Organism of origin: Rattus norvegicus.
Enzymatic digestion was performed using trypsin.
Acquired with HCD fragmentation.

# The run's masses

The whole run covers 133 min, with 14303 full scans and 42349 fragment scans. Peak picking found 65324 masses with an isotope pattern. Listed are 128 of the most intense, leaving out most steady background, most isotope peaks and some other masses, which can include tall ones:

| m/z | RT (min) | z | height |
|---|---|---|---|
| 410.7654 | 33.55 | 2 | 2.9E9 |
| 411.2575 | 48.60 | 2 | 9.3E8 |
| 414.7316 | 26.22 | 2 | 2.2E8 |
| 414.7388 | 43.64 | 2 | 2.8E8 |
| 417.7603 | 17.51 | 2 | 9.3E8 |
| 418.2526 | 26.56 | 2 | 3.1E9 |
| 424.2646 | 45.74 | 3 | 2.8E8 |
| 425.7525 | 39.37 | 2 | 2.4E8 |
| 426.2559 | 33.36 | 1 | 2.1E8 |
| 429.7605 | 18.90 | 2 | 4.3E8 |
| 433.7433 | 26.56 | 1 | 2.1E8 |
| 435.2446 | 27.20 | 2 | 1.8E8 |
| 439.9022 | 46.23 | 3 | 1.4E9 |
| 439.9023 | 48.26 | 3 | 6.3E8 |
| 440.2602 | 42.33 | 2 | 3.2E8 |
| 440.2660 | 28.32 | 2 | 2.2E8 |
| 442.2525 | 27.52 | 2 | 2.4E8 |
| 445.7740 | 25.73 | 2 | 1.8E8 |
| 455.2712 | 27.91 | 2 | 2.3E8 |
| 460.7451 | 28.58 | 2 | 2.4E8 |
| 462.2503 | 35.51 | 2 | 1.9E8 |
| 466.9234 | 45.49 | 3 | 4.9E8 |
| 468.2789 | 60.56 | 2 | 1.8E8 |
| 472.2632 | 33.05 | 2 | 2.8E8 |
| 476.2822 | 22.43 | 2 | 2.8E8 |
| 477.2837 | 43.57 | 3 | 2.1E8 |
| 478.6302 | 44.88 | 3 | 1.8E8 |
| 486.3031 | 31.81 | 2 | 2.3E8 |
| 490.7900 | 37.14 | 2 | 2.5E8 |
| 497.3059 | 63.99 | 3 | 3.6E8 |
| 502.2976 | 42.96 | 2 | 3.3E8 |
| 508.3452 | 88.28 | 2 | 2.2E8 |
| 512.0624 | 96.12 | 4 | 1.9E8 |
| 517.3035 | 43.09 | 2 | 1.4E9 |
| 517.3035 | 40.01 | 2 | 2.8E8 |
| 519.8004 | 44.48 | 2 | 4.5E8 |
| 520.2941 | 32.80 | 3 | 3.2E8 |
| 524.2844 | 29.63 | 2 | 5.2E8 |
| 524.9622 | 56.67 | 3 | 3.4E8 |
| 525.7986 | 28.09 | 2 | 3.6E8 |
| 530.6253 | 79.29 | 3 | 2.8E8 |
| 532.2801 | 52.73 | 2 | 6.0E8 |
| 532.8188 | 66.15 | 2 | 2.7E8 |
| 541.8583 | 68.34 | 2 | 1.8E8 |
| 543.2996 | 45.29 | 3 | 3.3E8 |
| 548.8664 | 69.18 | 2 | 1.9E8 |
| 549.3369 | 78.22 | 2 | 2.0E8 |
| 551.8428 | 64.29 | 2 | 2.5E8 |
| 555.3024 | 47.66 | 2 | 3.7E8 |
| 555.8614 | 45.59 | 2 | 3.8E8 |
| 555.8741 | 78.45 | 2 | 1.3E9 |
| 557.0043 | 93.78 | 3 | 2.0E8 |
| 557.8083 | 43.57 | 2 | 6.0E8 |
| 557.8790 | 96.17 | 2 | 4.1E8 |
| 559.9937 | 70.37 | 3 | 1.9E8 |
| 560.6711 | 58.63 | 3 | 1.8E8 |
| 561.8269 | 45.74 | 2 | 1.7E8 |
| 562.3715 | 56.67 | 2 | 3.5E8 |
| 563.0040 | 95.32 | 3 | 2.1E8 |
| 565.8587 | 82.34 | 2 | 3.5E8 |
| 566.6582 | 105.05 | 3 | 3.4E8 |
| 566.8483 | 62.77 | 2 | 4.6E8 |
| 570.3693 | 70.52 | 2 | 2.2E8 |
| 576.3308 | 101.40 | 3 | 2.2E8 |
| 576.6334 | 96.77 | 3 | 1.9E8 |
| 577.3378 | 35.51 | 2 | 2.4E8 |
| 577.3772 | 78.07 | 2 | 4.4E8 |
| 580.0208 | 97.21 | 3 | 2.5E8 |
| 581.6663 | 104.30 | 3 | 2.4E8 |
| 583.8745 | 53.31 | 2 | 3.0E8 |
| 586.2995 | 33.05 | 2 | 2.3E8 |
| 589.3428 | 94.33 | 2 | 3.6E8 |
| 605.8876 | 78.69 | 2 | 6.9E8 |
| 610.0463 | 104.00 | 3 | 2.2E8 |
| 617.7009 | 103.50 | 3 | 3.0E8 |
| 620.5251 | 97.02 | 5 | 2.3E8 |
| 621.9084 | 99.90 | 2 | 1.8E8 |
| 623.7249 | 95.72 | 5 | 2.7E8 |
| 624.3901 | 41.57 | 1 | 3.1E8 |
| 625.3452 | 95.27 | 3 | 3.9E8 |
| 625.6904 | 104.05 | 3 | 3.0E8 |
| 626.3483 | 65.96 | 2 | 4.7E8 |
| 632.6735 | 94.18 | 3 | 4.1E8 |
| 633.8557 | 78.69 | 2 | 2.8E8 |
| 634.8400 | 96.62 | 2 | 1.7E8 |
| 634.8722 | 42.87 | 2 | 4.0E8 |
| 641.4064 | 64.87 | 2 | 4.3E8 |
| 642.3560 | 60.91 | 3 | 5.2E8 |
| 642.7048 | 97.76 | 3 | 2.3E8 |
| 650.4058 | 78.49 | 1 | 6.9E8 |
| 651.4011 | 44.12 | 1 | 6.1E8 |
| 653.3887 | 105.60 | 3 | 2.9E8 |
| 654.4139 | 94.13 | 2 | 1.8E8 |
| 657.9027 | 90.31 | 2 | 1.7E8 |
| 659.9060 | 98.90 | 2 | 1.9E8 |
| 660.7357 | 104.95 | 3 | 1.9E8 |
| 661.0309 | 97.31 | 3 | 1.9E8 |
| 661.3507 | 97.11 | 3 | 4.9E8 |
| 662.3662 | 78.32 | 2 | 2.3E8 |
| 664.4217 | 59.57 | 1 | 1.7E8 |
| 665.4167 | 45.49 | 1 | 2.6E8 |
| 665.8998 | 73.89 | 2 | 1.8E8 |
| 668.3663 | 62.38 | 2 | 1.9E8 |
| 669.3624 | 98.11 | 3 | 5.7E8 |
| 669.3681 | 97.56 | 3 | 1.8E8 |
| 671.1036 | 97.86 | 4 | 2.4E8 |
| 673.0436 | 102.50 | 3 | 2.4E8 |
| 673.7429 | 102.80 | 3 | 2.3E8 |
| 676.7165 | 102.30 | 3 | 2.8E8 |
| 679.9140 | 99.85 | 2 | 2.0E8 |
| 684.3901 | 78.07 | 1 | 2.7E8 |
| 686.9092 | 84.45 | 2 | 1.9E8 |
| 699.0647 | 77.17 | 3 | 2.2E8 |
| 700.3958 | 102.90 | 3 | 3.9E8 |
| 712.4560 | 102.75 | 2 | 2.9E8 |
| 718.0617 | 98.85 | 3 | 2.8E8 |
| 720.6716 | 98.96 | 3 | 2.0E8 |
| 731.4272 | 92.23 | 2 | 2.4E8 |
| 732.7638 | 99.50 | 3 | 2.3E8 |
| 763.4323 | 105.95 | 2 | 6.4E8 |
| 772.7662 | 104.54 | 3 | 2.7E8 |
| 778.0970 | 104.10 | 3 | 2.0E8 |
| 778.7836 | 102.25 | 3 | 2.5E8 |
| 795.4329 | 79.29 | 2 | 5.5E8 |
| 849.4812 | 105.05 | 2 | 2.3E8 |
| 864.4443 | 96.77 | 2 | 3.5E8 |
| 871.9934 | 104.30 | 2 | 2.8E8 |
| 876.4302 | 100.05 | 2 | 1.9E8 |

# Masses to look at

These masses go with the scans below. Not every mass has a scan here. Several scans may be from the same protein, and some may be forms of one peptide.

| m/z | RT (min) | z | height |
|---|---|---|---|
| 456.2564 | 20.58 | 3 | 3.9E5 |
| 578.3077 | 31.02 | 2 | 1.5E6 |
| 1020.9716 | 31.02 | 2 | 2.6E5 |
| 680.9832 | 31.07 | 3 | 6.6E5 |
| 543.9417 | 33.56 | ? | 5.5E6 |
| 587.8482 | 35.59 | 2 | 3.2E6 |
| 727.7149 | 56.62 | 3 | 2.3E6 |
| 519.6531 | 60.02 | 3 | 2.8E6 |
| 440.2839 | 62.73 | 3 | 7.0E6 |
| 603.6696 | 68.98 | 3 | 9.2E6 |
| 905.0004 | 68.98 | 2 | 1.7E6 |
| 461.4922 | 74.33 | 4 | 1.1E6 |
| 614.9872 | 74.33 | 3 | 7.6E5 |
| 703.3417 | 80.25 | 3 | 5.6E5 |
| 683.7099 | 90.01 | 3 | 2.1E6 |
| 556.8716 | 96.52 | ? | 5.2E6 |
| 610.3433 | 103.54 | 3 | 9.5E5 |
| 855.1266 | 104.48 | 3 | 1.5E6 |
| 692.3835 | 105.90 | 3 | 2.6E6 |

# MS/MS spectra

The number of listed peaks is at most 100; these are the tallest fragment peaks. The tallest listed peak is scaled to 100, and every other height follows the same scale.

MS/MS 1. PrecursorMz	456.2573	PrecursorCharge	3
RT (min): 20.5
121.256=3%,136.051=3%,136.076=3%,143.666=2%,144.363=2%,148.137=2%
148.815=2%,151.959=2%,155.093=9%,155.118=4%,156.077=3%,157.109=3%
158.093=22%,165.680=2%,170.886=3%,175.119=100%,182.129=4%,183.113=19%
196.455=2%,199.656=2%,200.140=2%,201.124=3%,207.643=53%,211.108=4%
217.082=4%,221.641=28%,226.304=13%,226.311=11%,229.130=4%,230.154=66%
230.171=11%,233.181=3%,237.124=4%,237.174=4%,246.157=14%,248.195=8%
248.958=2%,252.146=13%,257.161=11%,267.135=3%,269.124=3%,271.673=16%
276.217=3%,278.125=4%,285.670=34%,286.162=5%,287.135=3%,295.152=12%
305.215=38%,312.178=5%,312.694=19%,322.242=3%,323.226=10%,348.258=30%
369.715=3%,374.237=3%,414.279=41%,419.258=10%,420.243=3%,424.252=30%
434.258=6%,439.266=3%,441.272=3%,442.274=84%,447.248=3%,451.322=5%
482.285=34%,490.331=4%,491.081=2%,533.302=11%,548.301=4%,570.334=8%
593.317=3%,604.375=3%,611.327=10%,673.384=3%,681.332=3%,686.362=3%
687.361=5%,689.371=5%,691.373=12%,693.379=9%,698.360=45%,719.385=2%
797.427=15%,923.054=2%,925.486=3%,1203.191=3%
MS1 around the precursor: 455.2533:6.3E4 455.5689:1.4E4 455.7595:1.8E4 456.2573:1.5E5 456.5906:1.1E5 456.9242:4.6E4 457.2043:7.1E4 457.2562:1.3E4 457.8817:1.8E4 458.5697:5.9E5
Matched peaks: 175.119 [y1] | 312.178 [y2] | 482.285 [y4] | 611.327 [y5] | 698.360 [y6] | 797.427 [y7] | 925.486 [y8] | 442.274 [b1] | 221.641 [b1++] | 570.334 [b2] | 285.670 [b2++] | 157.109 [y1-H2O] | 158.093 [y1-NH3] | 295.152 [y2-NH3] | 593.317 [y5-H2O] | 681.332 [y6-NH3] | 369.715 [b4-H2O++] | 414.279 [a1] | 217.082 [int(SE)] | 305.215 [whole tag]
Plausible peptides: {"[TMTpro]-HQVSEGLHR": 0.99}

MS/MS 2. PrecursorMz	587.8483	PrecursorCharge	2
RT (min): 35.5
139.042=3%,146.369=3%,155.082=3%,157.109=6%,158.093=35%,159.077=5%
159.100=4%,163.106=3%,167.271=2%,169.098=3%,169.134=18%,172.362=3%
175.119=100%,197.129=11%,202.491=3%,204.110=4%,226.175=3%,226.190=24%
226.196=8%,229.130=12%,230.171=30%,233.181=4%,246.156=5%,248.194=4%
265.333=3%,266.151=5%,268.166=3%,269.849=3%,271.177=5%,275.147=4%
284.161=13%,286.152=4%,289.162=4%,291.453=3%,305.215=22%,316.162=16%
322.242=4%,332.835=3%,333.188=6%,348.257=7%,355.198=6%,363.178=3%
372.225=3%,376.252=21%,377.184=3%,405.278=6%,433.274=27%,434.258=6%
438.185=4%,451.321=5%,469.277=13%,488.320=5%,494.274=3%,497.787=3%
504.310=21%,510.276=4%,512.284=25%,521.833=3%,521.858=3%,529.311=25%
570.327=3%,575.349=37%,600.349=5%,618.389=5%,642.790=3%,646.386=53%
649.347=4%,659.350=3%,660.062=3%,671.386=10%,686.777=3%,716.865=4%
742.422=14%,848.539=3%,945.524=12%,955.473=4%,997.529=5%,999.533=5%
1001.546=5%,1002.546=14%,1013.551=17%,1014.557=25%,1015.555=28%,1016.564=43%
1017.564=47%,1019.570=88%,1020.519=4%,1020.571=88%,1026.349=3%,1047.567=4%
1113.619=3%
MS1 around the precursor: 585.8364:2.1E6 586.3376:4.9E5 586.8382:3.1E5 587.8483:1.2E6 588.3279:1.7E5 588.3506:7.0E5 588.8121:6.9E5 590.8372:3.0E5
Matched peaks: 175.119 [y1] | 246.156 [y2] | 333.188 [y3] | 529.311 [y5] | 600.349 [y6] | 671.386 [y7] | 742.422 [y8] | 433.274 [b1] | 504.310 [b2] | 575.349 [b3] | 646.386 [b4] | 157.109 [y1-H2O] | 158.093 [y1-NH3] | 229.130 [y2-NH3] | 316.162 [y3-NH3] | 512.284 [y5-NH3] | 405.278 [a1] | 618.389 [a4] | 266.151 [int(PVS-H2O)] | 268.166 [int(APV)] | 284.161 [int(PVS)] | 355.198 [int(APVS)] | 305.215 [whole tag]
Plausible peptides: {"[TMTpro]-QAAAPVSAR": 0.99}

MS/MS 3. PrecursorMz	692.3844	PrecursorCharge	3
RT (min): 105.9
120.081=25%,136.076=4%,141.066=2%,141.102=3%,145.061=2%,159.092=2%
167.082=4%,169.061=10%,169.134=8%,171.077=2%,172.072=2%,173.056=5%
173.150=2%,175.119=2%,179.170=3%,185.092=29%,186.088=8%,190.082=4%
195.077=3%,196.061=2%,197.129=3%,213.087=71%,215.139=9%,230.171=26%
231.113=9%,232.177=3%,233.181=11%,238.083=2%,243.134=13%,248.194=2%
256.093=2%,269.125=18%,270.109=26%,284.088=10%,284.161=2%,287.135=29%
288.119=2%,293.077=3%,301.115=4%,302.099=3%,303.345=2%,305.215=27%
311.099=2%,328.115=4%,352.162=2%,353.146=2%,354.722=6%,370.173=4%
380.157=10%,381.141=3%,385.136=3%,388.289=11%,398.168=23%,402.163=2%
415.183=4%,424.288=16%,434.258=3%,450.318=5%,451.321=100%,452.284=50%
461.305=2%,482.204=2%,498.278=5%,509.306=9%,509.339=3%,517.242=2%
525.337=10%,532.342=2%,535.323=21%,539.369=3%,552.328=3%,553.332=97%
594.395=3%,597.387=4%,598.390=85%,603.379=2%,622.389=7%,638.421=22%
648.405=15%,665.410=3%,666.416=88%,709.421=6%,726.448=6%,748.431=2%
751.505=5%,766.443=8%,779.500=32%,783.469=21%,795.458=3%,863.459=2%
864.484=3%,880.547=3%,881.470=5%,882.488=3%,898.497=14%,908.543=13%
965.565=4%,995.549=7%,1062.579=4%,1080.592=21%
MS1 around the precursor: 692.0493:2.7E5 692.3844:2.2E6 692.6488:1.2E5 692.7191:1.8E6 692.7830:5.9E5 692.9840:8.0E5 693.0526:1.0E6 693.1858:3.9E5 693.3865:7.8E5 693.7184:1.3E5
Matched peaks: 451.321 [y1] | 598.390 [y2] | 726.448 [y3] | 783.469 [y4] | 898.497 [y5] | 995.549 [y6] | 498.278 [y6++] | 452.284 [b1] | 553.332 [b2] | 666.416 [b3] | 779.500 [b4] | 908.543 [b5] | 965.565 [b6] | 1080.592 [b7] | 709.421 [y3-NH3] | 766.443 [y4-NH3] | 881.470 [y5-NH3] | 535.323 [b2-H2O] | 648.405 [b3-H2O] | 1062.579 [b7-H2O] | 424.288 [a1] | 525.337 [a2] | 638.421 [a3] | 751.505 [a4] | 880.547 [a5] | 145.061 [int(GD-CO)] | 173.056 [int(GD)] | 185.092 [int(DP-CO)] | 186.088 [int(GQ)] | 197.129 [int(TI-H2O)] | 213.087 [int(DP)] | 215.139 [int(TI)] | 243.134 [int(LE)] | 270.109 [int(GDP)] | 284.088 [int(EGD-H2O)] | 301.115 [int(DGQ)] | 302.099 [int(EGD)] | 328.115 [int(DPD)] | 385.136 [int(GDPD)] | 398.168 [int(PDGQ)] | 415.183 [int(LEGD)] | 120.081 [immonium F] | 305.215 [whole tag]
Plausible peptides: {"[TMTpro]-FTILEGDPDGQFK[TMTpro]": 0.99}

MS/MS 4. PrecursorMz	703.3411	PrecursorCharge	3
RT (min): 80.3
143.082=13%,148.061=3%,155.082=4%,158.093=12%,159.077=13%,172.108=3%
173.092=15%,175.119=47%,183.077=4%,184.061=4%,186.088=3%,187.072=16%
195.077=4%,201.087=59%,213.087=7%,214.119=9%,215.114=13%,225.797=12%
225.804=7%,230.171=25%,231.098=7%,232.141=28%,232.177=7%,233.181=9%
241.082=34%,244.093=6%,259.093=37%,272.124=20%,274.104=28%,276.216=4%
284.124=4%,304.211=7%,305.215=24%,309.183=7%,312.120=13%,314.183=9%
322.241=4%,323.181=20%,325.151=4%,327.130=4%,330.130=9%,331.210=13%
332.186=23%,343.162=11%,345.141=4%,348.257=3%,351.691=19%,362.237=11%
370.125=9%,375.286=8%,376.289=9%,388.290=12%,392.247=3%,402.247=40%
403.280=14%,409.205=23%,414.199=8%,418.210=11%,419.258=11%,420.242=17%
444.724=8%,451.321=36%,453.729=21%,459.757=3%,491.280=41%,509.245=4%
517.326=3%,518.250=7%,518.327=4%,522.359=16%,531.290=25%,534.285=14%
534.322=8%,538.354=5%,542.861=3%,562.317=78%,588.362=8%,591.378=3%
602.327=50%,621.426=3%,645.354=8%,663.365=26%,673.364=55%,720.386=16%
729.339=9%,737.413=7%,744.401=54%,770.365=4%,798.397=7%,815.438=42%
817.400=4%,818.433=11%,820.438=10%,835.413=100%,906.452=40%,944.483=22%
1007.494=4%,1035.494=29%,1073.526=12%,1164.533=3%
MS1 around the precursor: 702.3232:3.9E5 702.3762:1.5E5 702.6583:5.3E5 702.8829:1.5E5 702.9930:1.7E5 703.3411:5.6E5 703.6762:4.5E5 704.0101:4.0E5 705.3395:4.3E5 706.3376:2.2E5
Matched peaks: 175.119 [y1] | 232.141 [y2] | 331.210 [y3] | 402.247 [y4] | 531.290 [y5] | 602.327 [y6] | 673.364 [y7] | 744.401 [y8] | 815.438 [y9] | 944.483 [y10] | 1073.526 [y11] | 362.237 [b1] | 491.280 [b2] | 562.317 [b3] | 663.365 [b4] | 720.386 [b5] | 835.413 [b6] | 906.452 [b7] | 1035.494 [b8] | 1164.533 [b9] | 158.093 [y1-NH3] | 215.114 [y2-NH3] | 314.183 [y3-NH3] | 645.354 [b4-H2O] | 817.400 [b6-H2O] | 534.322 [a3] | 1007.494 [a8] | 143.082 [int(AA)] | 155.082 [int(AT-H2O)] | 159.077 [int(TG)] | 173.092 [int(AT)] | 183.077 [int(EA-H2O)] | 187.072 [int(DA)] | 201.087 [int(EA)] | 214.119 [int(AAA)] | 231.098 [int(EE-CO)] | 241.082 [int(EE-H2O)] | 244.093 [int(GDA)] | 259.093 [int(EE)] | 272.124 [int(EAA)] | 274.104 [int(TGD)] | 312.120 [int(AEE-H2O)] | 330.130 [int(AEE)] | 343.162 [int(EAAA)] | 345.141 [int(ATGD)] | 305.215 [whole tag]
Plausible peptides: {"[TMTpro]-GEATGDAEEEAAAAEAVGR": 0.99}

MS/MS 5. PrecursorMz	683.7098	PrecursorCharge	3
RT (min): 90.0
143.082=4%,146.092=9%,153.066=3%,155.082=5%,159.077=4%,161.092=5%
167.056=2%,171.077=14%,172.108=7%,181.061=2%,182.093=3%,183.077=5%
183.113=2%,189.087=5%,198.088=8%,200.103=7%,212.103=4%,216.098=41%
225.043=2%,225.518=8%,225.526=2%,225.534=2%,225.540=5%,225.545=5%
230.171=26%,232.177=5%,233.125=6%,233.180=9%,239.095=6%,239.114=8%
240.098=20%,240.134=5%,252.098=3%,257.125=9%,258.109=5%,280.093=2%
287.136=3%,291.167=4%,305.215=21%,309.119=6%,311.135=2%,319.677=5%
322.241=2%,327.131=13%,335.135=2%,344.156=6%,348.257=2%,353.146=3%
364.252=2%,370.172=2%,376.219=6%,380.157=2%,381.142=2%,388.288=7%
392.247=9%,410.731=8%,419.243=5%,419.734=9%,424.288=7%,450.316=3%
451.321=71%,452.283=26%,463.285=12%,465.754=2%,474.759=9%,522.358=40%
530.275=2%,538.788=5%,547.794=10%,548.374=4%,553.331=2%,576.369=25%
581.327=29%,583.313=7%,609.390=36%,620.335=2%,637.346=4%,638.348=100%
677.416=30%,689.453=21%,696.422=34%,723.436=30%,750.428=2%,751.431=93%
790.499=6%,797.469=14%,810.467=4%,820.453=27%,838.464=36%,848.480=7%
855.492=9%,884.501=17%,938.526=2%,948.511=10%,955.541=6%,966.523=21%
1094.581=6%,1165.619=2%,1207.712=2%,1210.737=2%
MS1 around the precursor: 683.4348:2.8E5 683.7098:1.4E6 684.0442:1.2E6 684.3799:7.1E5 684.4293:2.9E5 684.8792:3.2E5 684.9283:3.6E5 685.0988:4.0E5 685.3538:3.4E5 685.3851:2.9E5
Matched peaks: 451.321 [y1] | 522.358 [y2] | 609.390 [y3] | 696.422 [y4] | 797.469 [y5] | 884.501 [y6] | 955.541 [y7] | 452.283 [b1] | 581.327 [b2] | 638.348 [b3] | 751.431 [b4] | 838.464 [b5] | 966.523 [b6] | 1094.581 [b7] | 1165.619 [b8] | 620.335 [b3-H2O] | 820.453 [b5-H2O] | 948.511 [b6-H2O] | 424.288 [a1] | 553.331 [a2] | 723.436 [a4] | 810.467 [a5] | 938.526 [a6] | 159.077 [int(AS)] | 161.092 [int(ST-CO)] | 171.077 [int(ST-H2O)] | 172.108 [int(QA-CO)] | 189.087 [int(ST)] | 198.088 [int(SQ-H2O)] | 200.103 [int(QA)] | 216.098 [int(SQ)] | 257.125 [int(QQ)] | 287.136 [int(QAS)] | 344.156 [int(SQQ)] | 305.215 [whole tag]
Plausible peptides: {"[TMTpro]-FEGLSQQASTSSAK[TMTpro]": 0.99}

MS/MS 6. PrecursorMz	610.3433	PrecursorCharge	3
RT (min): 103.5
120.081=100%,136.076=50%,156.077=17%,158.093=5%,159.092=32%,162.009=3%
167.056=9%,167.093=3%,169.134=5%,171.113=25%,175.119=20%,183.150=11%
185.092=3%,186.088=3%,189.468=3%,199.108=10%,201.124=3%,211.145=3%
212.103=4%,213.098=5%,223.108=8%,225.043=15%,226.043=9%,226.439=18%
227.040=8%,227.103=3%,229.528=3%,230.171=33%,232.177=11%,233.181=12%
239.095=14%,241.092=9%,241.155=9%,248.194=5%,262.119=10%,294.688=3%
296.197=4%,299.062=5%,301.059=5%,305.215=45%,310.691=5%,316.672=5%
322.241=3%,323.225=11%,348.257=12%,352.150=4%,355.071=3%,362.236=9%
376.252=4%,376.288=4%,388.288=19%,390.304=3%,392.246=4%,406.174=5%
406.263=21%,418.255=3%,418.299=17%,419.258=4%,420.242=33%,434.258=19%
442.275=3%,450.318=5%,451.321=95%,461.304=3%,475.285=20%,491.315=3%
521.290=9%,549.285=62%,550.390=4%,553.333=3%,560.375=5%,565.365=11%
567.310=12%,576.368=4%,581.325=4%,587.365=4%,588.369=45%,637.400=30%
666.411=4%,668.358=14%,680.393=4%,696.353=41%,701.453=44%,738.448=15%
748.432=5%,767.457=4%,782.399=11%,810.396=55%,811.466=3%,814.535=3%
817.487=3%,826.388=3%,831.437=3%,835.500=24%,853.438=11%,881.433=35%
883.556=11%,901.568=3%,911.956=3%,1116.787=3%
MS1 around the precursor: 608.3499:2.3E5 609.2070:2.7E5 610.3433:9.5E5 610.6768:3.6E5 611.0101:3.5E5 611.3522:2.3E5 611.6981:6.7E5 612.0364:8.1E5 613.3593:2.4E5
Matched peaks: 451.321 [y1] | 637.400 [y2] | 738.448 [y3] | 835.500 [y4] | 418.255 [y4++] | 420.242 [b1] | 549.285 [b2] | 696.353 [b3] | 810.396 [b4] | 881.433 [b5] | 310.691 [y2-NH3++] | 817.487 [y4-H2O] | 392.246 [a1] | 521.290 [a2] | 668.358 [a3] | 782.399 [a4] | 853.438 [a5] | 158.093 [int(NA-CO)] | 171.113 [int(PT-CO)] | 183.150 [int(LP-CO)] | 186.088 [int(NA)] | 199.108 [int(PT)] | 211.145 [int(LP)] | 262.119 [int(FN)] | 120.081 [immonium F] | 159.092 [immonium W] | 305.215 [whole tag]
Plausible peptides: {"[TMTpro]-DEFNALPTWK[TMTpro]": 0.99}

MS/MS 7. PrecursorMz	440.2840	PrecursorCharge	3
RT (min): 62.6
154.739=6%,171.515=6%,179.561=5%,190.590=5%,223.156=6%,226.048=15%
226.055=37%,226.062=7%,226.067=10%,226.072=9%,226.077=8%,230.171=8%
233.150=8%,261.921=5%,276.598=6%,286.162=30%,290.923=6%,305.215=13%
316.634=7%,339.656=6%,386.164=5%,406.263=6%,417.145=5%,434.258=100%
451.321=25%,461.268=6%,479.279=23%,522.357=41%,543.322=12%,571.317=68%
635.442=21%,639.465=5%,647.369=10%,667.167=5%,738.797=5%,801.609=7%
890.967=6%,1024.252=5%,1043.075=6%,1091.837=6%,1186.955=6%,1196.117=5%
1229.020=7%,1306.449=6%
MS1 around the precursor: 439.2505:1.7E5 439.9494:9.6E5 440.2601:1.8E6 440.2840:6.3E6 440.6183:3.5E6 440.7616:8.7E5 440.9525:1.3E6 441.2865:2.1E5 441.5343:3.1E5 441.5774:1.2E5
Matched peaks: 451.321 [y1] | 522.357 [y2] | 635.442 [y3] | 571.317 [b6] | 305.215 [whole tag]
Plausible peptides: {"[Acetyl]-LATVGSLLAK[TMTpro]": 0.30}

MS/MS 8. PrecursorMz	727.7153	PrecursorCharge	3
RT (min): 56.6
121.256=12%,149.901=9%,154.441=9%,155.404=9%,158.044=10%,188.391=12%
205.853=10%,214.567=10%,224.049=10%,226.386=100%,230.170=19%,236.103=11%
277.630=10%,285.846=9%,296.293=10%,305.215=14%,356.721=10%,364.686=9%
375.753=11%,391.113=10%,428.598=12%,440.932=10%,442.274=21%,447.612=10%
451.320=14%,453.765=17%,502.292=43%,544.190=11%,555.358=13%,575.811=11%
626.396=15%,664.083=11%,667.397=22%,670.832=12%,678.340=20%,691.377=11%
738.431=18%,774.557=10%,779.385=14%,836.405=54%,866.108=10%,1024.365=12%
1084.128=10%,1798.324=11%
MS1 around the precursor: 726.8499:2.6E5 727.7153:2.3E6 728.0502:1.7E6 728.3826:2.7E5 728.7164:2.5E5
Matched peaks: 451.320 [y1] | 667.397 [y3] | 738.431 [y4] | 453.765 [y6++] | 502.292 [y7++] | 678.340 [b5] | 779.385 [b6] | 836.405 [b7] | 305.215 [whole tag]
Plausible peptides: {"[TMTpro]-GSGGDTGPSSAPPAASEK[TMTpro]": 0.90}

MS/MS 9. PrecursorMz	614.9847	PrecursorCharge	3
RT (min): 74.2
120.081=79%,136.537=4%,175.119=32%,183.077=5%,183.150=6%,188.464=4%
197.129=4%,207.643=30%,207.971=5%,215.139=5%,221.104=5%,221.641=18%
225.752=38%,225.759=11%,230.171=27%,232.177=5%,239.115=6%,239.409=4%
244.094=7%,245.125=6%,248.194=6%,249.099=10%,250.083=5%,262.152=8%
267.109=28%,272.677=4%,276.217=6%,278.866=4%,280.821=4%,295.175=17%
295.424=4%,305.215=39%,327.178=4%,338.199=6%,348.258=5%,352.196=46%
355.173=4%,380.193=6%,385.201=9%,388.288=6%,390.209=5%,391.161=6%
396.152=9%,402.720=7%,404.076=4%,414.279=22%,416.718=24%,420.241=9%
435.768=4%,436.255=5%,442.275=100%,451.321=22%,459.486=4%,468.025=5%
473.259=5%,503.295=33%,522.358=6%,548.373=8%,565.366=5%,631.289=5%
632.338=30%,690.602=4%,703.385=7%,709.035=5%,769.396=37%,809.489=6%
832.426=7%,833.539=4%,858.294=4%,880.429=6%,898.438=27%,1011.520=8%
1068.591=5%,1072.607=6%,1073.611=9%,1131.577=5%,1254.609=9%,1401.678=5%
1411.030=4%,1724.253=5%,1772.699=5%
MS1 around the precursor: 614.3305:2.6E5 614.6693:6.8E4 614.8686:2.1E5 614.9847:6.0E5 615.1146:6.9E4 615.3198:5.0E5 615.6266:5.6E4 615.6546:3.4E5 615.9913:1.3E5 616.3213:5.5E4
Matched peaks: 175.119 [y1] | 262.152 [y2] | 390.209 [y3] | 503.295 [y4] | 632.338 [y5] | 769.396 [y6] | 385.201 [y6++] | 898.438 [y7] | 1011.520 [y8] | 1254.609 [y10] | 1401.678 [y11] | 442.275 [b1] | 221.641 [b1++] | 295.175 [b2++] | 703.385 [b3] | 352.196 [b3++] | 832.426 [b4] | 416.718 [b4++] | 473.259 [b5++] | 245.125 [y2-NH3] | 880.429 [y7-H2O] | 414.279 [a1] | 239.115 [int(EH-CO)] | 244.094 [int(NE)] | 249.099 [int(EH-H2O)] | 267.109 [int(EH)] | 380.193 [int(LEH)] | 391.161 [int(FNE)] | 396.152 [int(EHE)] | 120.081 [immonium F] | 305.215 [whole tag]
Plausible peptides: {"[TMTpro]-HFNELEHELQSR": 0.99}

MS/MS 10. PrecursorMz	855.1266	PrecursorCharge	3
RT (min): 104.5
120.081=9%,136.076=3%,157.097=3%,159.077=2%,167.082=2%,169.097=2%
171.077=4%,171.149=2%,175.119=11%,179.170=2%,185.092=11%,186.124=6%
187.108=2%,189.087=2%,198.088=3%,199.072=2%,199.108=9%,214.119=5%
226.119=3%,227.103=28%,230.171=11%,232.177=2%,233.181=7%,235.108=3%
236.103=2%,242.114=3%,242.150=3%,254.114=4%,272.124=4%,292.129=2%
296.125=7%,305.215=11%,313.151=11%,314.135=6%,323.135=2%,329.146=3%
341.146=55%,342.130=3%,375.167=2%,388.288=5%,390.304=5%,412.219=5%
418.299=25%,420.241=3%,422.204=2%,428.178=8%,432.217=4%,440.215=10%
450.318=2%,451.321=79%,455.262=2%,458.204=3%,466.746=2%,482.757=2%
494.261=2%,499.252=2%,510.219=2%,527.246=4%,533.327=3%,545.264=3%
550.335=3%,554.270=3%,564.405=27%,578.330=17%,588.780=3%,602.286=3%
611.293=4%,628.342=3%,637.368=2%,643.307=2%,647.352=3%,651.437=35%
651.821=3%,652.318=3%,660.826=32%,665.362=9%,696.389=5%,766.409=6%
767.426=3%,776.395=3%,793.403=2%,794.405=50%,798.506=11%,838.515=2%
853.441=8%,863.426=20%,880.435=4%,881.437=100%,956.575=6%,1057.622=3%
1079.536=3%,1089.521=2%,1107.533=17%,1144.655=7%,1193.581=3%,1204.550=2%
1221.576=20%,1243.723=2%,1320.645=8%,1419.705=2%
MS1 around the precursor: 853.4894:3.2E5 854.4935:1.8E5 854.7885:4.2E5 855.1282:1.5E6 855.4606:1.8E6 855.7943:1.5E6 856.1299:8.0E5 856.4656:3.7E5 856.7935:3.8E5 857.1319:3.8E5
Matched peaks: 451.321 [y1] | 564.405 [y2] | 651.437 [y3] | 798.506 [y4] | 956.575 [y6] | 1057.622 [y7] | 1144.655 [y8] | 1243.723 [y9] | 418.299 [b1] | 578.330 [b2] | 665.362 [b3] | 794.405 [b4] | 881.437 [b5] | 1107.533 [b7] | 1221.576 [b8] | 1320.645 [b9] | 1419.705 [b10] | 647.352 [b3-H2O] | 776.395 [b4-H2O] | 863.426 [b5-H2O] | 1089.521 [b7-H2O] | 1204.550 [b8-NH3] | 390.304 [a1] | 550.335 [a2] | 637.368 [a3] | 766.409 [a4] | 853.441 [a5] | 1079.536 [a7] | 1193.581 [a8] | 157.097 [int(SP-CO)] | 159.077 [int(TG)] | 167.082 [int(SP-H2O)] | 169.097 [int(VS-H2O)] | 171.077 [int(ST-H2O)] | 185.092 [int(SP)] | 186.124 [int(NV-CO)] | 187.108 [int(VS)] | 189.087 [int(ST)] | 199.108 [int(PE-CO)] | 214.119 [int(NV)] | 227.103 [int(PE)] | 235.108 [int(FS)] | 292.129 [int(GFS)] | 296.125 [int(ESP-H2O)] | 314.135 [int(ESP)] | 323.135 [int(PEN-H2O)] | 341.146 [int(PEN)] | 428.178 [int(SPEN)] | 440.215 [int(PENV)] | 120.081 [immonium F] | 305.215 [whole tag]
Plausible peptides: {"[TMTpro]-LC[Carbamidomethyl]SESPENVVSTTGFSIK[TMTpro]": 0.99}

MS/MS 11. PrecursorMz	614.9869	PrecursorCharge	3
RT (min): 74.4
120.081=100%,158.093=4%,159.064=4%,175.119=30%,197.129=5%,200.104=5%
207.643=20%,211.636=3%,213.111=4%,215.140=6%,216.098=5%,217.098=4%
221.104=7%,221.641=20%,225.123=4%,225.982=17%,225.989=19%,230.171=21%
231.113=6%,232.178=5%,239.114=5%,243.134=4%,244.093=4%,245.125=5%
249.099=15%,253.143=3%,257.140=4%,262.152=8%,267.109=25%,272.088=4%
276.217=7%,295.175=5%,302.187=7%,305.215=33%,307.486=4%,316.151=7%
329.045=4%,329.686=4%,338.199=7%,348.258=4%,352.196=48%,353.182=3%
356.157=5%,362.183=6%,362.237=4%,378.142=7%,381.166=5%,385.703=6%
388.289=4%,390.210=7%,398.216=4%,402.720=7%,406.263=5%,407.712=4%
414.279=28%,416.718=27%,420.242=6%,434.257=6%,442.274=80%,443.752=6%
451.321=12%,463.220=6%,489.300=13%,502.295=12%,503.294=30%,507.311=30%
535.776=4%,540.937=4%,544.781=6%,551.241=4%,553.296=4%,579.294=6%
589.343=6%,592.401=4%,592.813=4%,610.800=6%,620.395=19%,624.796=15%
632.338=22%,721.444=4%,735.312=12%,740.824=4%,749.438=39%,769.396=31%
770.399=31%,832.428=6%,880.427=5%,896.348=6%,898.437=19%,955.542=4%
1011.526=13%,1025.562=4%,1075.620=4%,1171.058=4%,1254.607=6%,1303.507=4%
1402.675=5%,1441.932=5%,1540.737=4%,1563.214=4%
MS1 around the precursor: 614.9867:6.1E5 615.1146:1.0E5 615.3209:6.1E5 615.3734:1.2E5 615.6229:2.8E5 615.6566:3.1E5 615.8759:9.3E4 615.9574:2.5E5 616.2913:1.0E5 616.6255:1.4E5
Same precursor as scan 9 and at about the same time. Shared peaks include scan 9's y2, y3, y4, y5, y6, y7, y8 and y10.
Matched peaks: 175.119 [y1] | 262.152 [y2] | 390.210 [y3] | 503.294 [y4] | 632.338 [y5] | 769.396 [y6] | 898.437 [y7] | 1011.526 [y8] | 1254.607 [y10] | 442.274 [b1] | 221.641 [b1++] | 589.343 [b2] | 295.175 [b2++] | 352.196 [b3++] | 832.428 [b4] | 416.718 [b4++] | 158.093 [y1-NH3] | 245.125 [y2-NH3] | 880.427 [y7-H2O] | 407.712 [b4-H2O++] | 414.279 [a1] | 215.140 [int(EL-CO)] | 216.098 [int(QS)] | 225.123 [int(EL-H2O)] | 239.114 [int(EH-CO)] | 243.134 [int(EL)] | 244.093 [int(NE)] | 249.099 [int(EH-H2O)] | 267.109 [int(EH)] | 120.081 [immonium F] | 305.215 [whole tag]
Plausible peptides: {"[TMTpro]-HFNELEHELQSR": 0.99}

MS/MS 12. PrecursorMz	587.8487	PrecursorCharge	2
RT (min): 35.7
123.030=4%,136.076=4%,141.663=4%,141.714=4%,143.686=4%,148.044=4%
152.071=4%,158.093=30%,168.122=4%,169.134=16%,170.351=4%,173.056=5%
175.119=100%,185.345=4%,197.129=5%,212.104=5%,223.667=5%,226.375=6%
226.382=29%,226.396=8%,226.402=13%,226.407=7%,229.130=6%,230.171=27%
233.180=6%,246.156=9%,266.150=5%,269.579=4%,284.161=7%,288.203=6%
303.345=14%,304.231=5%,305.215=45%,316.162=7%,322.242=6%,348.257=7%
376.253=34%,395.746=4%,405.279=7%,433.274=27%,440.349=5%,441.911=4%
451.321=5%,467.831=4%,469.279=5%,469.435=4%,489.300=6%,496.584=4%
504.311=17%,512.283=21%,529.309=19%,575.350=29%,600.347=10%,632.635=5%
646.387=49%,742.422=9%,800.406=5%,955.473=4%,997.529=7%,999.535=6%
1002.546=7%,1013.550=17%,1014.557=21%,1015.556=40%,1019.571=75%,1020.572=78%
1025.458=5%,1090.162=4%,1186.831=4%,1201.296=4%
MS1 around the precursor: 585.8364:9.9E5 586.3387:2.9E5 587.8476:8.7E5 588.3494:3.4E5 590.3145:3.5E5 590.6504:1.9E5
The same precursor as scan 2 and at about the same time. Recurring here: that scan's b2, b3, b4, y1, y2, y5, y6 and y8.
Matched peaks: 175.119 [y1] | 246.156 [y2] | 529.309 [y5] | 600.347 [y6] | 742.422 [y8] | 433.274 [b1] | 504.311 [b2] | 575.350 [b3] | 646.387 [b4] | 158.093 [y1-NH3] | 229.130 [y2-NH3] | 316.162 [y3-NH3] | 512.283 [y5-NH3] | 405.279 [a1] | 266.150 [int(PVS-H2O)] | 284.161 [int(PVS)] | 305.215 [whole tag]
Plausible peptides: {"[TMTpro]-QAAAPVSAR": 0.98}

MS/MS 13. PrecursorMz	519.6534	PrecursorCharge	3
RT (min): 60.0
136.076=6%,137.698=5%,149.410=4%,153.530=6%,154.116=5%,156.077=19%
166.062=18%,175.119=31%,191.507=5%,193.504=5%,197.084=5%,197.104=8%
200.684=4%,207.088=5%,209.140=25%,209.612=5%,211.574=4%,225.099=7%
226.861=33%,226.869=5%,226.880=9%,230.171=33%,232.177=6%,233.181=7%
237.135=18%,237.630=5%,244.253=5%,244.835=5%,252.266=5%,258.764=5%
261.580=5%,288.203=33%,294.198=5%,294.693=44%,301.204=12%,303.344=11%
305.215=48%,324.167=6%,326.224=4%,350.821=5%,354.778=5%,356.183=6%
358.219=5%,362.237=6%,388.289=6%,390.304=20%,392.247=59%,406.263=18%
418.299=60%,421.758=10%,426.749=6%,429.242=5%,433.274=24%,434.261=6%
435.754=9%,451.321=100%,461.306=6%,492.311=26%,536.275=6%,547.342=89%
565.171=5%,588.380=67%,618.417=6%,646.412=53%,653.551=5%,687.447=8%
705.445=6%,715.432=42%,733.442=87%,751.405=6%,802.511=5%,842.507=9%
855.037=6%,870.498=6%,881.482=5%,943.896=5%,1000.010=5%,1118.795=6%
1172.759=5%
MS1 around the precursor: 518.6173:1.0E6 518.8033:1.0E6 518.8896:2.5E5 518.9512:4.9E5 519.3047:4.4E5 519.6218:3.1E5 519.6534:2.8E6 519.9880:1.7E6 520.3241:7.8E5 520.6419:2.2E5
Matched peaks: 451.321 [y1] | 588.380 [y2] | 294.693 [y2++] | 687.447 [y3] | 418.299 [b1] | 547.342 [b2] | 646.412 [b3] | 733.442 [b4] | 870.498 [b5] | 435.754 [b5++] | 715.432 [b4-H2O] | 426.749 [b5-H2O++] | 390.304 [a1] | 618.417 [a3] | 705.445 [a4] | 842.507 [a5] | 197.104 [int(SH-CO)] | 207.088 [int(SH-H2O)] | 209.140 [int(HV-CO)] | 225.099 [int(SH)] | 237.135 [int(HV)] | 324.167 [int(VSH)] | 305.215 [whole tag]
Plausible peptides: {"[TMTpro]-LEVSHVHK[TMTpro]": 0.99}

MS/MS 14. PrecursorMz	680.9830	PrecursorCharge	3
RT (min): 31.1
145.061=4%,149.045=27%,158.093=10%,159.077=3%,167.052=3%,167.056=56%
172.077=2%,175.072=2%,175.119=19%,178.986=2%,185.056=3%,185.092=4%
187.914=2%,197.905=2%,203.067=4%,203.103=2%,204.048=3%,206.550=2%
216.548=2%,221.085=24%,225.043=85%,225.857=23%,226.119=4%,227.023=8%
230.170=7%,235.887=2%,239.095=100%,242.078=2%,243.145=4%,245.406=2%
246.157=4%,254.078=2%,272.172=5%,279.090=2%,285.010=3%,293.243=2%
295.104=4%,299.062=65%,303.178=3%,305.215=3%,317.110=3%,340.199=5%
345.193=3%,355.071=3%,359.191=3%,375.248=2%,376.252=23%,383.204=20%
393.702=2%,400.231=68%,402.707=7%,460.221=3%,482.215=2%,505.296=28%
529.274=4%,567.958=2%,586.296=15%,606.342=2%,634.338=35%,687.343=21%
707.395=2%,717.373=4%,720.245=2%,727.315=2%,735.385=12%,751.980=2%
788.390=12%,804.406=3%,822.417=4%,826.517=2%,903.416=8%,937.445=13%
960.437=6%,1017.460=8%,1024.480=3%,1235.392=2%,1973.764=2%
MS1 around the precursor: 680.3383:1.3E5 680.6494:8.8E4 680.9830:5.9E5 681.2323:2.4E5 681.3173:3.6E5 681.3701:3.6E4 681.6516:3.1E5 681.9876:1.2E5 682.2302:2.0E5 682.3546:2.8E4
Matched peaks: 175.119 [y1] | 246.157 [y2] | 303.178 [y3] | 400.231 [y4] | 529.274 [y5] | 586.296 [y6] | 687.343 [y7] | 788.390 [y8] | 903.416 [y9] | 960.437 [y10] | 1017.460 [y11] | 376.252 [b1] | 505.296 [b2] | 634.338 [b3] | 735.385 [b4] | 822.417 [b5] | 937.445 [b6] | 1024.480 [b7] | 158.093 [y1-NH3] | 383.204 [y4-NH3] | 717.373 [b4-H2O] | 804.406 [b5-H2O] | 606.342 [a3] | 707.395 [a4] | 226.119 [int(PGA)] | 317.110 [int(DSGG)] | 305.215 [whole tag]
Plausible peptides: {"[TMTpro]-AEETSDSGGDTTGEPGAR": 0.99}

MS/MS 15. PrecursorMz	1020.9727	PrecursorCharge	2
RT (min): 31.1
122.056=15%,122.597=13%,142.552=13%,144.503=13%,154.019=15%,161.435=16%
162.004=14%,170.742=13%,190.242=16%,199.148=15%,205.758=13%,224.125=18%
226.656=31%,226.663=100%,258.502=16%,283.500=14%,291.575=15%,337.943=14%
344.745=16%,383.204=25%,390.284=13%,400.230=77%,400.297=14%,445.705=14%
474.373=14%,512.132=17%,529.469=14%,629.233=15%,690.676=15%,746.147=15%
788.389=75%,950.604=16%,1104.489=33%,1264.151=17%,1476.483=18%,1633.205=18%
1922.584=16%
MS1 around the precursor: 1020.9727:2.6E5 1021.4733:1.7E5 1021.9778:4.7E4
Matched peaks: 400.230 [y4] | 788.389 [y8] | 1104.489 [y12] | 383.204 [y4-NH3]
Plausible peptides: {"[TMTpro]-AEETSDSGGDTTGEPGAR": 0.60}

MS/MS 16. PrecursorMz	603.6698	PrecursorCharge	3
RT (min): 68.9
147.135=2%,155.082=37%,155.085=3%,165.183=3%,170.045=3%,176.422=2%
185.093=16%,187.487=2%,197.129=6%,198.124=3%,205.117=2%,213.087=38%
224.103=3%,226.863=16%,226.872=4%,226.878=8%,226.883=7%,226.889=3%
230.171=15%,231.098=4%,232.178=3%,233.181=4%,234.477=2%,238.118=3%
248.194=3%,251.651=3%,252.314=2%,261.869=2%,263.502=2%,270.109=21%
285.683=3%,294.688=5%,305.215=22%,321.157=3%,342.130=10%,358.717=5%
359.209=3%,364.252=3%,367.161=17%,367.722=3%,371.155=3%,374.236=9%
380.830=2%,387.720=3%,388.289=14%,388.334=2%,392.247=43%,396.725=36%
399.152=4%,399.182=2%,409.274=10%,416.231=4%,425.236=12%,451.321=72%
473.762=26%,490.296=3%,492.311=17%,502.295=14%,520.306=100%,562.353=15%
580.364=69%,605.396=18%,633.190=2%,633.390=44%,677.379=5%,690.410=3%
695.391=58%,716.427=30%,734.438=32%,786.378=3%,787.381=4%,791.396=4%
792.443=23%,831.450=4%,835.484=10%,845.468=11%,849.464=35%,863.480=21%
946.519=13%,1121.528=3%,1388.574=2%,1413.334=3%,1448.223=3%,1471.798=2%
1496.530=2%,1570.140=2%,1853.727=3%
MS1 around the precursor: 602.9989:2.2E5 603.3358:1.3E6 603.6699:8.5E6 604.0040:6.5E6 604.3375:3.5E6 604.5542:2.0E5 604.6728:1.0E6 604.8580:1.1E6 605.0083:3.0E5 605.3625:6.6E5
Matched peaks: 451.321 [y1] | 580.364 [y2] | 695.391 [y3] | 792.443 [y4] | 396.725 [y4++] | 849.464 [y5] | 425.236 [y5++] | 946.519 [y6] | 473.762 [y6++] | 392.247 [b1] | 520.306 [b2] | 633.390 [b3] | 734.438 [b4] | 863.480 [b5] | 562.353 [y2-H2O] | 677.379 [y3-H2O] | 387.720 [y4-H2O++] | 831.450 [y5-H2O] | 416.231 [y5-H2O++] | 502.295 [b2-H2O] | 716.427 [b4-H2O] | 845.468 [b5-H2O] | 364.252 [a1] | 492.311 [a2] | 605.396 [a3] | 835.484 [a5] | 155.082 [int(PG)] | 185.093 [int(PD-CO)] | 213.087 [int(PD)] | 231.098 [int(TE)] | 270.109 [int(GPD)] | 342.130 [int(PDE)] | 367.161 [int(PGPD)] | 399.152 [int(GPDE)] | 305.215 [whole tag]
Plausible peptides: {"[TMTpro]-SQITEPGPDEK[TMTpro]": 0.99}

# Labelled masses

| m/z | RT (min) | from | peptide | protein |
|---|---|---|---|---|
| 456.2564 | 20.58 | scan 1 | [TMTpro]-HQVSEGLHR | Cdh15 |
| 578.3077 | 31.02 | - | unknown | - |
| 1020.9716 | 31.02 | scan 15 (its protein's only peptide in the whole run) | [TMTpro]-AEETSDSGGDTTGEPGAR (uncertain) | Tmub2, if the peptide is right (rests on one peptide) |
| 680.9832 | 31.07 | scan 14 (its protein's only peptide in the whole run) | [TMTpro]-AEETSDSGGDTTGEPGAR | Tmub2 (rests on one peptide) |
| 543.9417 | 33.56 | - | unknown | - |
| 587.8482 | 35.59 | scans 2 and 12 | [TMTpro]-QAAAPVSAR | Wdr7 |
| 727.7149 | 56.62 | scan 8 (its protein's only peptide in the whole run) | [TMTpro]-GSGGDTGPSSAPPAASEK[TMTpro] | Panx2 (rests on one peptide) |
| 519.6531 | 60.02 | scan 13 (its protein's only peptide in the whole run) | [TMTpro]-LEVSHVHK[TMTpro] | Rogdi (rests on one peptide) |
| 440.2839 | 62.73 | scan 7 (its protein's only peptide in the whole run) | [Acetyl]-LATVGSLLAK[TMTpro] (only a guess) | Cyp2j16, if the peptide is right (rests on one peptide) |
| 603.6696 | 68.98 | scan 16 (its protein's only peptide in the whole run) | [TMTpro]-SQITEPGPDEK[TMTpro] | Impact (rests on one peptide) |
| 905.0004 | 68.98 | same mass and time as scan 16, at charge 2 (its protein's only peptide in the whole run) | [TMTpro]-SQITEPGPDEK[TMTpro] | Impact (rests on one peptide) |
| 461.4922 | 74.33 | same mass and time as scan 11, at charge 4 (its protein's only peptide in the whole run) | [TMTpro]-HFNELEHELQSR | Atg9a (rests on one peptide) |
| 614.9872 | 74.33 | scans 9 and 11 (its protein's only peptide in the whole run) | [TMTpro]-HFNELEHELQSR | Atg9a (rests on one peptide) |
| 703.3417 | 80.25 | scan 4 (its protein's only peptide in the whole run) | [TMTpro]-GEATGDAEEEAAAAEAVGR | Retreg2 (rests on one peptide) |
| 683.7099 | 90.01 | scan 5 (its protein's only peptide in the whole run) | [TMTpro]-FEGLSQQASTSSAK[TMTpro] | Asap1 (rests on one peptide) |
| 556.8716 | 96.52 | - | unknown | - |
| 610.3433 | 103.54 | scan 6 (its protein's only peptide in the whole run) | [TMTpro]-DEFNALPTWK[TMTpro] | Svil (rests on one peptide) |
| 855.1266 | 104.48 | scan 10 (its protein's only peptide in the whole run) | [TMTpro]-LC[Carbamidomethyl]SESPENVVSTTGFSIK[TMTpro] | Arl15 (rests on one peptide) |
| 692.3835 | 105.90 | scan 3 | [TMTpro]-FTILEGDPDGQFK[TMTpro] | Cdh15 |

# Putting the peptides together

- Scans 1 and 3: 2 peptides of Cadherin-15 (Cdh15, Q75NI5). These scans cover residues 297-309 and 547-555 of its 784 residues.